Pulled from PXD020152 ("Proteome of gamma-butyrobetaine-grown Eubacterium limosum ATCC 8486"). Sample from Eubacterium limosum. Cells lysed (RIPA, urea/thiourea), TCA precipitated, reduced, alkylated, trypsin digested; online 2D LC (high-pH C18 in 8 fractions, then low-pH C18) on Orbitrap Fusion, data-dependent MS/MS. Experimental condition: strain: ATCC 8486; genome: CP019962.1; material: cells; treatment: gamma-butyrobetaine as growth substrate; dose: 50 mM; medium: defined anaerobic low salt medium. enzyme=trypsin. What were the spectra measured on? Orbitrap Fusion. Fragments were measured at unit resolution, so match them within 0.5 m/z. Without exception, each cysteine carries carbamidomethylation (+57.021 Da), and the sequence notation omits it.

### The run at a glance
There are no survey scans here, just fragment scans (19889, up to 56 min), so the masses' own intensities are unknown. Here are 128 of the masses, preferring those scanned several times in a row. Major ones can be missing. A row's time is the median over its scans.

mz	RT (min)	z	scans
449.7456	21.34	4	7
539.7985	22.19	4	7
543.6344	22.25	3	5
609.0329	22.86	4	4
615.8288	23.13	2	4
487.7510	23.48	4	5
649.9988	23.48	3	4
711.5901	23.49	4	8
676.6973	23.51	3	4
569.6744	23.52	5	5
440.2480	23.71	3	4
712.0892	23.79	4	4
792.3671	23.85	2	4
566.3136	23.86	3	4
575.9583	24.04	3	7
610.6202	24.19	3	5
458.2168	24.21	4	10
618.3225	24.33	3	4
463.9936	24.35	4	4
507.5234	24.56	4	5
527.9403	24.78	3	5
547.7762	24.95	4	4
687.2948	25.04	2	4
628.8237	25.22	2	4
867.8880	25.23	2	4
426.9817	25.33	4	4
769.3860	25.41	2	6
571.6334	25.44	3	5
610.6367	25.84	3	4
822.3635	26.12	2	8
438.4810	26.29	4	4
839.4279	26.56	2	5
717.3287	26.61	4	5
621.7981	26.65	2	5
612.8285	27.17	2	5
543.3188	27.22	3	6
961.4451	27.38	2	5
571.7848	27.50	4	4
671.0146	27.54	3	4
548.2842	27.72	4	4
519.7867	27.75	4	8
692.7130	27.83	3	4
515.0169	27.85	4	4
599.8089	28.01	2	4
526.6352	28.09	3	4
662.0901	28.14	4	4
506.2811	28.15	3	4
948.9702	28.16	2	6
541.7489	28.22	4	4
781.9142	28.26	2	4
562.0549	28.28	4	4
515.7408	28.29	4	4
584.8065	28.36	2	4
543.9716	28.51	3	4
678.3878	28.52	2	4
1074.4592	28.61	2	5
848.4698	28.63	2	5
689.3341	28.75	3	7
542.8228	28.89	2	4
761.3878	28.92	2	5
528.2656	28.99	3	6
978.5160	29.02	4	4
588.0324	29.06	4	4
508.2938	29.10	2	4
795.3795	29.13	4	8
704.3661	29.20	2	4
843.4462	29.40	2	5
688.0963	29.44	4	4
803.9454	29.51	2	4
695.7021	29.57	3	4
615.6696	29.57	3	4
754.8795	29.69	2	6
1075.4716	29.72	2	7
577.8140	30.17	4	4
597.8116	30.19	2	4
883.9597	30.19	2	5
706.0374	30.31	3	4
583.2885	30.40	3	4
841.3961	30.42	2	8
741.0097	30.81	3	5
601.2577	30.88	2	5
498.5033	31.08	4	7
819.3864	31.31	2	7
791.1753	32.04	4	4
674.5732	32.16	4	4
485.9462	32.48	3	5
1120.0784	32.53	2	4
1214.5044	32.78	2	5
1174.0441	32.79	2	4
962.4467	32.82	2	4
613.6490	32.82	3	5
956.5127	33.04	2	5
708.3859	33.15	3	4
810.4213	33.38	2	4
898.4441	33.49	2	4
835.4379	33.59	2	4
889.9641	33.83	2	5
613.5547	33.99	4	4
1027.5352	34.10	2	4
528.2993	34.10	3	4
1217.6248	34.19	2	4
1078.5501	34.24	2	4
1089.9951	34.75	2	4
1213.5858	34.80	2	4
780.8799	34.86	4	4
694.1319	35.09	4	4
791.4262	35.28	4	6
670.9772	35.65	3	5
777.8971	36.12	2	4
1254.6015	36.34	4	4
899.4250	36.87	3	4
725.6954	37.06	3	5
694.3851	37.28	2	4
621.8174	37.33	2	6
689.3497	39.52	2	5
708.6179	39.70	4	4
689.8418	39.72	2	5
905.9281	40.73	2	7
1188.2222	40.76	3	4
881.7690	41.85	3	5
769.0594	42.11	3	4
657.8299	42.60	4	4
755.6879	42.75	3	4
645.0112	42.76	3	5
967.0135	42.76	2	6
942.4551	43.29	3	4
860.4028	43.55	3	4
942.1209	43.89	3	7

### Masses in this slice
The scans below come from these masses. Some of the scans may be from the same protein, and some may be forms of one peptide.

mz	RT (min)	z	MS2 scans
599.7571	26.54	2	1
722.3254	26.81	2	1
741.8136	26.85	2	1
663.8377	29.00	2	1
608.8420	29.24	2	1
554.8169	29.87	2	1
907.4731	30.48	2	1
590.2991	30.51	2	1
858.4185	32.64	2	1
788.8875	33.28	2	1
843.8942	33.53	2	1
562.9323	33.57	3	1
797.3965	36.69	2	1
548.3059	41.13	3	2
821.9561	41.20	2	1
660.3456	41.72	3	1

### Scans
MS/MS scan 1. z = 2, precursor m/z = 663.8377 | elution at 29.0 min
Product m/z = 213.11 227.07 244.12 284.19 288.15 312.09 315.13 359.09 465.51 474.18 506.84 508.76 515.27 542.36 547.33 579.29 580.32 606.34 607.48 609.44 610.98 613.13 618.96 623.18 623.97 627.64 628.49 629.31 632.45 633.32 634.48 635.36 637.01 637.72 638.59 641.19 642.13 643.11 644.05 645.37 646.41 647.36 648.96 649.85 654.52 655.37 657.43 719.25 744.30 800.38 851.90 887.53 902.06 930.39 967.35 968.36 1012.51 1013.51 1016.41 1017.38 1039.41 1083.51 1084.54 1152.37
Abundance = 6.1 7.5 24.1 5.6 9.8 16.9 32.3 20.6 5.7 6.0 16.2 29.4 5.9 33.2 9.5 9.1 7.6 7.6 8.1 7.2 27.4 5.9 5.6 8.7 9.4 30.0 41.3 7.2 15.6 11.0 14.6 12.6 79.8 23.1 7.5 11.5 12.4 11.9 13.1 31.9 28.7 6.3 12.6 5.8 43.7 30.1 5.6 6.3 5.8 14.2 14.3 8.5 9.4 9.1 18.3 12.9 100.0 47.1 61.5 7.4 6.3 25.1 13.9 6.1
Fragment assignments:
- y2, 288.15
- y4, 515.27
- y5, 628.49
- y7, 800.38
- y9, 1012.51
- y9 2+, 506.84
- y10, 1083.51
- y10 2+, 542.36
- y11 2+, 606.34
- b2, 244.12
- b3, 315.13
- b10, 1039.41
- b11, 1152.37
- b2-NH3, 227.07
- precursor-H2O 2+, 654.52
- y5 isotope, 629.31
- y9 isotope, 1013.51
- y10 isotope, 1084.54
Peptide: DQAPDGDINILR
Posterior probability: 99%

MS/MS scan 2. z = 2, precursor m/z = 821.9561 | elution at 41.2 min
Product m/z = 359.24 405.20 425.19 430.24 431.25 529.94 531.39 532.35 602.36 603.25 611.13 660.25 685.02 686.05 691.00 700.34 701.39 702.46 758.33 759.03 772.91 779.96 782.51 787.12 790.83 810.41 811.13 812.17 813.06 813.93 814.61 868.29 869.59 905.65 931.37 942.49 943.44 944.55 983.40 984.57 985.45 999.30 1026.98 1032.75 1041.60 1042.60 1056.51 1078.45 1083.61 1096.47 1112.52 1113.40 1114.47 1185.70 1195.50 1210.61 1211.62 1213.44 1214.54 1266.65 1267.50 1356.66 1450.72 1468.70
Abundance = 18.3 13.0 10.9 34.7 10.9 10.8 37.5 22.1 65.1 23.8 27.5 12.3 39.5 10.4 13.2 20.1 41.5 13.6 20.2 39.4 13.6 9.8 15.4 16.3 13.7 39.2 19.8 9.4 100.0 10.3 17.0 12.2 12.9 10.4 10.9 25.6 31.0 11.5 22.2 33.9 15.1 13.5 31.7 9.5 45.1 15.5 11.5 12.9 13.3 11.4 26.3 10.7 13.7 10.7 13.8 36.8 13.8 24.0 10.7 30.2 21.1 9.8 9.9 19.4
Fragment assignments:
- y3, 359.24
- y4, 430.24
- y5, 531.39
- y6, 602.36
- y7, 701.39
- y8, 814.61
- y9, 943.44
- y10, 1056.51
- y11, 1185.70
- b7, 700.34
- b9, 942.49
- b10, 1041.60
- b11, 1112.52
- b15, 1468.70
- b13-H2O, 1266.65
- b15-H2O, 1450.72
- precursor-H2O 2+, 813.06
- y4 isotope, 431.25
- y6 isotope, 603.25
- y7 isotope, 702.46
- y9 isotope, 944.55
- b10 isotope, 1042.60
- b11 isotope, 1113.40
- b13-H2O isotope, 1267.50
Peptide: ASAVEEIEIVATAALR
Posterior probability: 99%

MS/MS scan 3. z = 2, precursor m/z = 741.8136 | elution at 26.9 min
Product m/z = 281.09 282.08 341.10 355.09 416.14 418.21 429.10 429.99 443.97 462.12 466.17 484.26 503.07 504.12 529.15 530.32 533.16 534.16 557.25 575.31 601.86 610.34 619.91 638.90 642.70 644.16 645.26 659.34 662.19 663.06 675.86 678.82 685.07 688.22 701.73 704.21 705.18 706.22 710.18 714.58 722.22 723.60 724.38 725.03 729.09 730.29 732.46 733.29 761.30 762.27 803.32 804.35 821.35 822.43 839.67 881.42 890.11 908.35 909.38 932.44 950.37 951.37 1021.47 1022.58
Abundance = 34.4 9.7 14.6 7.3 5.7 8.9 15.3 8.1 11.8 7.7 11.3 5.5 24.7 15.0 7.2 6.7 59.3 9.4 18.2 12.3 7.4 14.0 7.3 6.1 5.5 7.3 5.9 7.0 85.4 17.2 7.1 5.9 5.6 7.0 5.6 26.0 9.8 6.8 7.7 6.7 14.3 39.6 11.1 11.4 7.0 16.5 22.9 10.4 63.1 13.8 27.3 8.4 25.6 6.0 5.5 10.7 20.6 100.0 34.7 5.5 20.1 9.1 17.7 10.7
Fragment assignments: none
Peptide: none found

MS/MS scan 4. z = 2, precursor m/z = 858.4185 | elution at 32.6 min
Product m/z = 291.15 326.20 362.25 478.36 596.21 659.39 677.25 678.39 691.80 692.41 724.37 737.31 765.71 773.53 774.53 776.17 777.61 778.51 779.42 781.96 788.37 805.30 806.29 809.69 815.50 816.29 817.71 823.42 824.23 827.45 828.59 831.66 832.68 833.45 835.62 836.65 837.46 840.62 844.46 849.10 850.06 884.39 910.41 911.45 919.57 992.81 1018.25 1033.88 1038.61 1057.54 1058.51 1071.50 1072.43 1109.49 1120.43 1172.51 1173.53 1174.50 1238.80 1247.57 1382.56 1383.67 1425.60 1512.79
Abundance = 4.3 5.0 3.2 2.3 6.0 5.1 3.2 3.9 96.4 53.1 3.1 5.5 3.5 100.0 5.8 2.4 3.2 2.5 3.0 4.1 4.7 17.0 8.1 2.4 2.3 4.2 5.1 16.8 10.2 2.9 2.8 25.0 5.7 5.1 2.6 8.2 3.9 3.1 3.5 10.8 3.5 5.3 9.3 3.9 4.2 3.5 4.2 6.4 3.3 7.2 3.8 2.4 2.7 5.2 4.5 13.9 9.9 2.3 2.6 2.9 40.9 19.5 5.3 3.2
Fragment assignments:
- y3, 291.15
- y4, 362.25
- y6, 596.21
- y7, 724.37
- y9, 910.41
- y10, 1057.54
- y11, 1172.51
- y13, 1382.56
- y13 2+, 691.80
- y14 2+, 773.53
- b6, 659.39
- b10, 1120.43
- b13, 1425.60
- b7-H2O, 788.37
- precursor-H2O 2+, 849.10
- y9 isotope, 911.45
- y10 isotope, 1058.51
- y11 isotope, 1173.53
- y13 isotope, 1383.67
Peptide: AVYPIDFGEQSFASGK
Posterior probability: 99%

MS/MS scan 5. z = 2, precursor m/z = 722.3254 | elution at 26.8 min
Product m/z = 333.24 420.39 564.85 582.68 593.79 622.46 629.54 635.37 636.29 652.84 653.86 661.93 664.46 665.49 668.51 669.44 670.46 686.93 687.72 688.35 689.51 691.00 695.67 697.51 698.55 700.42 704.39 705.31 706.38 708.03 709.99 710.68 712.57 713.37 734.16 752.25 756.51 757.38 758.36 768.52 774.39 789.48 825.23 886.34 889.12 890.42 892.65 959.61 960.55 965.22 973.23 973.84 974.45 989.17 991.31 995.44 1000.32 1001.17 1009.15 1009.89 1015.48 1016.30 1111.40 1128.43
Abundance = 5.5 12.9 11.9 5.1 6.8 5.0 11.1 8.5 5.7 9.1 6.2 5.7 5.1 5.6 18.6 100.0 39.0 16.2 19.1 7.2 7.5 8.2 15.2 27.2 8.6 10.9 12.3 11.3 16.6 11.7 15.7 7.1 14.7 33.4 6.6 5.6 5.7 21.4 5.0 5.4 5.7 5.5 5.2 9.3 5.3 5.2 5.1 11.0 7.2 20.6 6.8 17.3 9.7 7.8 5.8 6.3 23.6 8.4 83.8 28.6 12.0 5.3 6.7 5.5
Fragment assignments:
- y3, 333.24
- y4, 420.39
- y7, 757.38
- y8, 886.34
- y9, 1015.48
- y10 2+, 564.85
- b6, 774.39
- b5-H2O, 669.44
- b6-H2O, 756.51
- precursor-H2O 2+, 713.37
- y7 isotope, 758.36
- y9 isotope, 1016.30
Peptide: EWIEESSYSSAR
Posterior probability: 99%

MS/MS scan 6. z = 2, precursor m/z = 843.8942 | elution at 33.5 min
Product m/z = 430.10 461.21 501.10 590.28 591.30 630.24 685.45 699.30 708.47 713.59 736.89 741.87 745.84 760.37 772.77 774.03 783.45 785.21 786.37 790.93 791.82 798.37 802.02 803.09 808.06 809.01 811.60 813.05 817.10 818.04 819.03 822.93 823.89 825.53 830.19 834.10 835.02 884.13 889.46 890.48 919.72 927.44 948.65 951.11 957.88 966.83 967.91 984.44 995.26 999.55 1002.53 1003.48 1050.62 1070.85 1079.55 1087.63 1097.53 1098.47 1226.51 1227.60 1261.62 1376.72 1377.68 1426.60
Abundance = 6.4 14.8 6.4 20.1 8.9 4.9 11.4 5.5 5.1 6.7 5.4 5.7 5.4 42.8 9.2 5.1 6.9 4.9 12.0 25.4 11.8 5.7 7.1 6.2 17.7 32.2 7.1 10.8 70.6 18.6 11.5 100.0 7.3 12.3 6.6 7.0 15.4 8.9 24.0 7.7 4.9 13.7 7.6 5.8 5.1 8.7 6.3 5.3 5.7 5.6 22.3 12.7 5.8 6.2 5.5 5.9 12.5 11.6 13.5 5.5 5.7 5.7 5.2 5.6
Fragment assignments:
- y4, 461.21
- y5, 590.28
- y7, 760.37
- y8, 889.46
- y9, 1002.53
- y11, 1261.62
- y12, 1376.72
- b6, 798.37
- b7, 927.44
- b8, 984.44
- b9, 1097.53
- b10, 1226.51
- b9-H2O, 1079.55
- y6-H2O or b5, 685.45
- precursor-H2O 2+, 835.02
- y5 isotope, 591.30
- y8 isotope, 890.48
- y9 isotope, 1003.48
- b10 isotope, 1227.60
- y12 isotope, 1377.68
Peptide: FYDCVLEGLEAQSR
Posterior probability: 99%

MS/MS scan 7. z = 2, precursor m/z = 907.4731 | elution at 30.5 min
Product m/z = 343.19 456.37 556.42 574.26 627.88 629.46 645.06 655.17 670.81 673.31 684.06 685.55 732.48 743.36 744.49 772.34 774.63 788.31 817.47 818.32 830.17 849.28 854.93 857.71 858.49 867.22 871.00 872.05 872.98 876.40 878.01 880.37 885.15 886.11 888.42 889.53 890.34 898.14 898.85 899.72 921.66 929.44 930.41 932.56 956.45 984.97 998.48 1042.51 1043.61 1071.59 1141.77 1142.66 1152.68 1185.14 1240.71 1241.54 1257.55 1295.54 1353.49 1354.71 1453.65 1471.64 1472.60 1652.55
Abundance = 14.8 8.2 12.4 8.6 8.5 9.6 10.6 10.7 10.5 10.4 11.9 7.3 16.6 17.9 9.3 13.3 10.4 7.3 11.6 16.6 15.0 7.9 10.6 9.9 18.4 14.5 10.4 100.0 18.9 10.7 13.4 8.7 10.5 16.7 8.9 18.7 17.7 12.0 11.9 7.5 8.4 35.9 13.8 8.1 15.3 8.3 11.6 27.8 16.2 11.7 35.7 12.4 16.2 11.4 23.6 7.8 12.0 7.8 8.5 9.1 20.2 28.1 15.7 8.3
Fragment assignments:
- y3, 343.19
- y4, 456.37
- y7, 743.36
- y8, 858.49
- y9, 929.44
- y10, 1042.51
- y11, 1141.77
- y12, 1240.71
- y13 2+, 685.55
- b6, 574.26
- b7, 673.31
- b8, 772.34
- b10, 956.45
- b11, 1071.59
- b13, 1257.55
- b15, 1471.64
- b7-H2O, 655.17
- b15-H2O, 1453.65
- y7 isotope, 744.49
- y9 isotope, 930.41
- y10 isotope, 1043.61
- y11 isotope, 1142.66
- y12 isotope, 1241.54
- b15 isotope, 1472.60
Peptide: VCGAGEVVLADGETLPVK
Posterior probability: 99%

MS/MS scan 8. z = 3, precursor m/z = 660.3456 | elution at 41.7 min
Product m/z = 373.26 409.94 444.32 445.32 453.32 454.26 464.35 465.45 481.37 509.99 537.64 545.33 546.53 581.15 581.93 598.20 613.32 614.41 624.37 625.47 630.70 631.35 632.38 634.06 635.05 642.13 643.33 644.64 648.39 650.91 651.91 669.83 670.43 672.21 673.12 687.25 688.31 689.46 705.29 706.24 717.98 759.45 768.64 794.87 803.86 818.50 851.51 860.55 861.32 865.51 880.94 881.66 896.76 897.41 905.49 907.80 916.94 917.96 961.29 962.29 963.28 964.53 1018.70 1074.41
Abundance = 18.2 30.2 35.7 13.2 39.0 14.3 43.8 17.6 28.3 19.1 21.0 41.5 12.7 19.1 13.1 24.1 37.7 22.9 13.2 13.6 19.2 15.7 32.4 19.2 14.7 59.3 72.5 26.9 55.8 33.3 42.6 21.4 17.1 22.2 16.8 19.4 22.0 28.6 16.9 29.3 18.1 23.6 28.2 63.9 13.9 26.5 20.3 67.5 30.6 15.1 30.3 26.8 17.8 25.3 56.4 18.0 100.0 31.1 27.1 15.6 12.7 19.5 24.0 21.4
Fragment assignments:
- y3, 373.26
- y4, 444.32
- y5, 545.33
- y7, 818.50
- y7 2+, 409.94
- y8, 905.49
- y8 2+, 453.32
- y9, 1018.70
- y9 2+, 509.99
- y14 2+, 794.87
- y16 2+, 880.94
- b9, 961.29
- b9 2+, 481.37
- b10, 1074.41
- b10 2+, 537.64
- b13 2+, 717.98
- b14 2+, 768.64
- b15 2+, 803.86
- b16 2+, 860.55
- b17 2+, 916.94
- y4 isotope, 445.32
- b9 isotope, 962.29
Peptide: SMTAEEQLAISCLTAILK
Posterior probability: 90%

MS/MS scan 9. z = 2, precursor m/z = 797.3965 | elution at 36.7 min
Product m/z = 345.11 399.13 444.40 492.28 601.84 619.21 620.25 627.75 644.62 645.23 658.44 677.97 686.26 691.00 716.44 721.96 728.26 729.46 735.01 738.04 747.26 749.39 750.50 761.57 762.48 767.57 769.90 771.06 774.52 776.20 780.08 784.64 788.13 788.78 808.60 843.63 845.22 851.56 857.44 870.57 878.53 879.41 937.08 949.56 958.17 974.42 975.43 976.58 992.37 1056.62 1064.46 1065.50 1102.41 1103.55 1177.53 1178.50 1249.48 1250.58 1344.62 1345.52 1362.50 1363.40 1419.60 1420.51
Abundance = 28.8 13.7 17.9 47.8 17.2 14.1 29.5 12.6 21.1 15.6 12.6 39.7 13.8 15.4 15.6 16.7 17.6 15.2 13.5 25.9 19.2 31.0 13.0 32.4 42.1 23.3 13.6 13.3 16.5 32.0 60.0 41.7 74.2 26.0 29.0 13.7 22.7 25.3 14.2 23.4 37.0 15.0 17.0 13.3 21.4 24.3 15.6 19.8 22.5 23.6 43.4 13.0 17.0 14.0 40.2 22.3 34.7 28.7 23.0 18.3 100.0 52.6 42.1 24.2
Fragment assignments:
- y3, 345.11
- y4, 492.28
- y5, 620.25
- y6, 749.39
- y7, 878.53
- y8, 949.56
- y9, 1064.46
- y10, 1177.53
- b6, 645.23
- b7, 716.44
- b8, 845.22
- b9, 974.42
- b10, 1102.41
- b11, 1249.48
- b12, 1362.50
- b13, 1419.60
- b4-H2O, 399.13
- b12-H2O, 1344.62
- precursor-H2O 2+, 788.13
- y6 isotope, 750.50
- y7 isotope, 879.41
- b9 isotope, 975.43
- y9 isotope, 1065.50
- b10 isotope, 1103.55
- y10 isotope, 1178.50
- b11 isotope, 1250.58
- b12-H2O isotope, 1345.52
- b12 isotope, 1363.40
- b13 isotope, 1420.51
Peptide: DTSILDAEEQFLGR
Posterior probability: 99%

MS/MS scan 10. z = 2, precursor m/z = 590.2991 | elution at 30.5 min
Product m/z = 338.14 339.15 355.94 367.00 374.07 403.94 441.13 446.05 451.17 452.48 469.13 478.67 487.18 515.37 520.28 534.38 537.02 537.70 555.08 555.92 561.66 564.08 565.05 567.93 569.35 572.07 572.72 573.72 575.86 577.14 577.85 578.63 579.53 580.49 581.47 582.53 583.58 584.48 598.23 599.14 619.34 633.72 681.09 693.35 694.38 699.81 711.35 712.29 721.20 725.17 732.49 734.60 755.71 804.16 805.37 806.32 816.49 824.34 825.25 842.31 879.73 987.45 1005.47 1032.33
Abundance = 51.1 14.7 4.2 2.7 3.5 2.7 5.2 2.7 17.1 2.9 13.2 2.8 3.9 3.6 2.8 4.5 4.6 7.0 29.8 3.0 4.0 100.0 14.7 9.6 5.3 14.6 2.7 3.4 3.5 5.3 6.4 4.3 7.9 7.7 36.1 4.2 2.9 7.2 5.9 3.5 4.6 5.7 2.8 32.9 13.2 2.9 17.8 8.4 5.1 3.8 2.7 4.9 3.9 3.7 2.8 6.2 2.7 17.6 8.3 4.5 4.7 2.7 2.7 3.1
Fragment assignments:
- y2, 338.14
- y3, 451.17
- y4, 564.08
- y5, 693.35
- y6, 806.32
- b3, 374.07
- b4, 487.18
- b7, 842.31
- b8, 1005.47
- b3-H2O, 355.94
- b4-H2O, 469.13
- b5-H2O, 598.23
- b6-H2O, 711.35
- b7-H2O, 824.34
- b8-H2O, 987.45
- precursor-H2O 2+, 581.47
- y4 isotope, 565.05
- y5 isotope, 694.38
- b6-H2O isotope, 712.29
- b7-H2O isotope, 825.25
Peptide: EDEIELIYR
Posterior probability: 99%

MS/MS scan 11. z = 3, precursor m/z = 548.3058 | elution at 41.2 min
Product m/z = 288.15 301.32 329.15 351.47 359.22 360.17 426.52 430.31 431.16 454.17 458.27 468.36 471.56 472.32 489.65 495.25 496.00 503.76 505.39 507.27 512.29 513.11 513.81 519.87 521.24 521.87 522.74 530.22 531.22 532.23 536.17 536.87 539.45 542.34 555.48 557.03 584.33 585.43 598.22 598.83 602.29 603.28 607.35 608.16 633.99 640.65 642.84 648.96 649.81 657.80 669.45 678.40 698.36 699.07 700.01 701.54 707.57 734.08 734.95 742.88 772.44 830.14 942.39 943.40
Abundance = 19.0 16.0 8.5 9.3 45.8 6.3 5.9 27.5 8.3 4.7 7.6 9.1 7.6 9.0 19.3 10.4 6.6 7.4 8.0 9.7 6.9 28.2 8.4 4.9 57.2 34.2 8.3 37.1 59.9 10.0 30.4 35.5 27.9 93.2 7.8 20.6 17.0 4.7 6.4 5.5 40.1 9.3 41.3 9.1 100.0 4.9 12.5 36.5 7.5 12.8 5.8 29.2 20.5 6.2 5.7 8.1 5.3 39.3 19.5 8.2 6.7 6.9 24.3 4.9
The same neutral mass as scan 2, in a different charge state and at about the same time. Recurring here: that scan's b9, y3, y4, y5 and y6.
Fragment assignments:
- y2, 288.15
- y3, 359.22
- y4, 430.31
- y5, 531.22
- y6, 602.29
- y9 2+, 472.32
- y12 2+, 657.80
- y13 2+, 707.57
- y14 2+, 742.88
- b4, 329.15
- b5, 458.27
- b9, 942.39
- b10 2+, 521.24
- b11 2+, 557.03
- b12 2+, 607.35
- b13 2+, 642.84
- b14 2+, 678.40
- y10-H2O 2+, 519.87
- y13-H2O 2+, 698.36
- b10-H2O 2+, 512.29
- b12-H2O 2+, 598.22
- b13-H2O 2+, 633.99
- b14-H2O 2+, 669.45
- y6-H2O or y11-H2O 2+, 584.33
- precursor-H2O 3+, 542.34
- y3 isotope, 360.17
- y4 isotope, 431.16
- y5 isotope, 532.23
- y6 isotope, 603.28
Peptide: ASAVEEIEIVATAALR
Posterior probability: 99%

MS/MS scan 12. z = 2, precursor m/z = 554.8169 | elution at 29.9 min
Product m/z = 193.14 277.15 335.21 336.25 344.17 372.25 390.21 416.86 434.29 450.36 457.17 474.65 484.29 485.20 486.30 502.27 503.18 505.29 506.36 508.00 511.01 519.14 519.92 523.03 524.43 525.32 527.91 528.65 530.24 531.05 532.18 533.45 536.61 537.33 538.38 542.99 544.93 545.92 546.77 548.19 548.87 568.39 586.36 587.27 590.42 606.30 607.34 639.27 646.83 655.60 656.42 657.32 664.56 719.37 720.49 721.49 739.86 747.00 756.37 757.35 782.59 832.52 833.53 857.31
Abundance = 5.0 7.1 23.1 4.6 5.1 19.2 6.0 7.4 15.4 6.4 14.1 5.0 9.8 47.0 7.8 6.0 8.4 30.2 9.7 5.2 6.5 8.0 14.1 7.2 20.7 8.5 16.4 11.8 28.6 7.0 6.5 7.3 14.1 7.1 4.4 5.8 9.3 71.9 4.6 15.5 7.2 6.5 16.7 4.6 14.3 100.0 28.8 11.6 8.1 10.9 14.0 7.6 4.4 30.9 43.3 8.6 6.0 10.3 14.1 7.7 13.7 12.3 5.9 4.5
Fragment assignments:
- y3, 335.21
- y4, 434.29
- y5, 505.29
- y6, 606.30
- y7, 719.37
- y8, 832.52
- y8 2+, 416.86
- b2, 277.15
- b3, 390.21
- b4, 503.18
- b3-H2O, 372.25
- b4-H2O, 485.20
- b5-H2O, 586.36
- b7-H2O, 756.37
- precursor-H2O 2+, 545.92
- y5 isotope, 506.36
- b5-H2O isotope, 587.27
- y6 isotope, 607.34
- b7-H2O isotope, 757.35
- y8 isotope, 833.53
Peptide: EFIITAVTSK
Posterior probability: 99%

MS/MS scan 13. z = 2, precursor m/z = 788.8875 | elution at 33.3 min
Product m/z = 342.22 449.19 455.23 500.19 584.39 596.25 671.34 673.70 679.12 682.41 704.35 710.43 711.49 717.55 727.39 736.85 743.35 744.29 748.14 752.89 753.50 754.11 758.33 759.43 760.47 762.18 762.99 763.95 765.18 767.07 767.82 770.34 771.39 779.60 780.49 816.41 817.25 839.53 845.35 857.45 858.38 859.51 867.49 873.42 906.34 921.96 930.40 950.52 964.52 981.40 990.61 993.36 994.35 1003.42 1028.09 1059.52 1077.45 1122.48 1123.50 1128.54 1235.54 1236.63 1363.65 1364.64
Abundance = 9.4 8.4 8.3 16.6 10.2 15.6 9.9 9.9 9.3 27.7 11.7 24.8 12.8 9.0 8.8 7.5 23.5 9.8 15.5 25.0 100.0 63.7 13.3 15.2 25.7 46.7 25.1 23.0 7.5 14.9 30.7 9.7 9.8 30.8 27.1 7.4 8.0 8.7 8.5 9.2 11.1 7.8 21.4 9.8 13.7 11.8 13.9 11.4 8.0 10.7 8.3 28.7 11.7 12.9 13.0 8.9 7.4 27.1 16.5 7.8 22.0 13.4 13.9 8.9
Fragment assignments:
- y4, 449.19
- y5, 596.25
- y6, 743.35
- y7, 906.34
- y8, 993.36
- y9, 1122.48
- y10, 1235.54
- y11, 1363.65
- y11 2+, 682.41
- b3, 342.22
- b4, 455.23
- b5, 584.39
- b6, 671.34
- b8, 981.40
- b9, 1128.54
- b7-H2O, 816.41
- b7-NH3, 817.25
- precursor-H2O 2+, 779.60
- y6 isotope, 744.29
- y8 isotope, 994.35
- y9 isotope, 1123.50
- y10 isotope, 1236.63
- y11 isotope, 1364.64
Peptide: NVQLESYFFNTSK
Posterior probability: 99%

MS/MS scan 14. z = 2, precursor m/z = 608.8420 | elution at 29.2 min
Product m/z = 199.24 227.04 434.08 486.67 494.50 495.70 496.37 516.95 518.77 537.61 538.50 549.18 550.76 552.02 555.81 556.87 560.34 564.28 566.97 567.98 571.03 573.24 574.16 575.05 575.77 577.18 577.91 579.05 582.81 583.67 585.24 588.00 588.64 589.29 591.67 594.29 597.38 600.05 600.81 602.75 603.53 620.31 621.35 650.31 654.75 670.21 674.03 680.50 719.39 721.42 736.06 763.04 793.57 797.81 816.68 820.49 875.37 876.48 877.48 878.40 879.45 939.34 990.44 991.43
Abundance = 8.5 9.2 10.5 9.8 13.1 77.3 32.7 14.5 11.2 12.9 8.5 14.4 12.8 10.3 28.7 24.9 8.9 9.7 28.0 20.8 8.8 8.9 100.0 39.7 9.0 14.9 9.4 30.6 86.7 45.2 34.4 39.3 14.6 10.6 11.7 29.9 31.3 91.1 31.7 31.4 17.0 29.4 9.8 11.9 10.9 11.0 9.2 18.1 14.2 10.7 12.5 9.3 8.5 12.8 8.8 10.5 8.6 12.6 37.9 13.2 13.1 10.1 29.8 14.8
Fragment assignments:
- y3, 434.08
- y4, 549.18
- y5, 620.31
- y6, 719.39
- y7, 820.49
- y8, 877.48
- y9, 990.44
- y9 2+, 495.70
- b2, 227.04
- b6, 597.38
- a2, 199.24
- precursor-H2O 2+, 600.05
- y5 isotope, 621.35
- y8 isotope, 878.40
- y9 isotope, 991.43
Peptide: LIIGTVADCVR
Posterior probability: 99%

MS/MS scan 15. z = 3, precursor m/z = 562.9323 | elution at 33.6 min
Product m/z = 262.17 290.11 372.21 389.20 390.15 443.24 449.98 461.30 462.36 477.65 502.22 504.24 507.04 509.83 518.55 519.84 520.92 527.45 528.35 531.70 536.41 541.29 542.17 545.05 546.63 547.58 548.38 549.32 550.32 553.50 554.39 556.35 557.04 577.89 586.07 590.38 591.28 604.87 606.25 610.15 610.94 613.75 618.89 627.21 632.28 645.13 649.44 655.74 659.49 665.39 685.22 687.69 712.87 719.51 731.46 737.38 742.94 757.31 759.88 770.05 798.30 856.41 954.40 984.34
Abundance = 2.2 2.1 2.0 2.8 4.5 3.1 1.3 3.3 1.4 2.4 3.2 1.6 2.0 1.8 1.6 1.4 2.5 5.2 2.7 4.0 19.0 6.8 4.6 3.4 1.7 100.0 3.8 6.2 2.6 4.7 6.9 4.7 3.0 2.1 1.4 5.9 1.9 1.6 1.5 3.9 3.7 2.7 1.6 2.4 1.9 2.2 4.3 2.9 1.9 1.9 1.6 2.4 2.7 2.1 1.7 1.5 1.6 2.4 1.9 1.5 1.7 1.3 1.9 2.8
Same neutral mass as scan 6, in a different charge state and at about the same time. The peaks in common include scan 6's b8, y4 and y5.
Fragment assignments:
- y2, 262.17
- y3, 390.15
- y4, 461.30
- y5, 590.38
- b8, 984.34
- b9 2+, 549.32
- b11 2+, 649.44
- y4-H2O, 443.24
- y5 isotope, 591.28
Peptide: FYDCVLEGLEAQSR
Posterior probability: 90%

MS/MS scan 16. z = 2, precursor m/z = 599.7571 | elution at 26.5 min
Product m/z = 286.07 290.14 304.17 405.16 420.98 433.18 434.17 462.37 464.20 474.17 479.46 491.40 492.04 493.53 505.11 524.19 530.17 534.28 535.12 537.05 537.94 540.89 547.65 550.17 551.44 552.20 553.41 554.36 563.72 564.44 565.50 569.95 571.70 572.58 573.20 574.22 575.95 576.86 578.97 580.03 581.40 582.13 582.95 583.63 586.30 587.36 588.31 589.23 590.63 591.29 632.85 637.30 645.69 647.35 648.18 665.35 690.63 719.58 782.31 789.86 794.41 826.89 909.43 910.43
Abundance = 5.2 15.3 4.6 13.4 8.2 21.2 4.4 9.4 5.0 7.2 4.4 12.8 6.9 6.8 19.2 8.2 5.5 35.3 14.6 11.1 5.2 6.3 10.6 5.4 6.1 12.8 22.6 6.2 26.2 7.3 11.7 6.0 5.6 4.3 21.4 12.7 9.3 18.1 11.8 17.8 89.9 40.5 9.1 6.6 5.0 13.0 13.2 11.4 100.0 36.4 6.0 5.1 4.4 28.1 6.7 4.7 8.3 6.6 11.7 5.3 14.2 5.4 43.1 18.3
Fragment assignments:
- y2, 304.17
- y3, 433.18
- y4, 534.28
- y5, 647.35
- y6, 794.41
- y7, 909.43
- b2, 290.14
- b3, 405.16
- b4, 552.20
- b5, 665.35
- a4, 524.19
- a5, 637.30
- precursor-H2O 2+, 590.63
- y3 isotope, 434.17
- y4 isotope, 535.12
- y5 isotope, 648.18
- y7 isotope, 910.43
Peptide: CEDFLTEER
Posterior probability: 99%

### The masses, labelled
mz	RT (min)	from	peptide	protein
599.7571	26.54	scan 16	CEDFLTEER	Exopolyphosphatase (A0AAC9QRM2)
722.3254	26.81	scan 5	EWIEESSYSSAR	Exopolyphosphatase (A0AAC9QRM2)
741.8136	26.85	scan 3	unassigned	-
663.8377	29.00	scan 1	DQAPDGDINILR	cas3
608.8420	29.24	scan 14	LIIGTVADCVR	Exopolyphosphatase (A0AAC9QRM2)
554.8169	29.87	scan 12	EFIITAVTSK	Exopolyphosphatase (A0AAC9QRM2)
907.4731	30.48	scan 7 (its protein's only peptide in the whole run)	VCGAGEVVLADGETLPVK	Stage 0 sporulation protein A homolog (A0ABT5UR40) (rests on one peptide)
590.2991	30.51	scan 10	EDEIELIYR	Exopolyphosphatase (A0AAC9QRM2)
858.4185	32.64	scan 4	AVYPIDFGEQSFASGK	Exopolyphosphatase (A0AAC9QRM2)
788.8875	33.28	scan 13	NVQLESYFFNTSK	Exopolyphosphatase (A0AAC9QRM2)
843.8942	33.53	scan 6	FYDCVLEGLEAQSR	a variant or close relative of cas3
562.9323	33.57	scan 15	FYDCVLEGLEAQSR	a variant or close relative of cas3
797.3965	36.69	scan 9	DTSILDAEEQFLGR	cas3
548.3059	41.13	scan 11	ASAVEEIEIVATAALR	Exopolyphosphatase (A0AAC9QRM2)
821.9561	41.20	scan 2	ASAVEEIEIVATAALR	Exopolyphosphatase (A0AAC9QRM2)
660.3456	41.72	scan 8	SMTAEEQLAISCLTAILK	Exopolyphosphatase (A0AAC9QRM2)

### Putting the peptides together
- Scans 1, 6, 9 and 15: 3 peptides of CRISPR-associated helicase Cas3 (cas3, A0ABT5UU26) or of its close relatives.
- Scans 2, 4, 5, 8, 10, 11, 12, 13, 14 and 16: 9 peptides of Exopolyphosphatase (B2M23_02025, A0AAC9QRM2). These scans cover residues 73-88, 110-125, 152-160, 166-174, 358-369, 450-460, 472-489 and 513-535 of its 555 residues.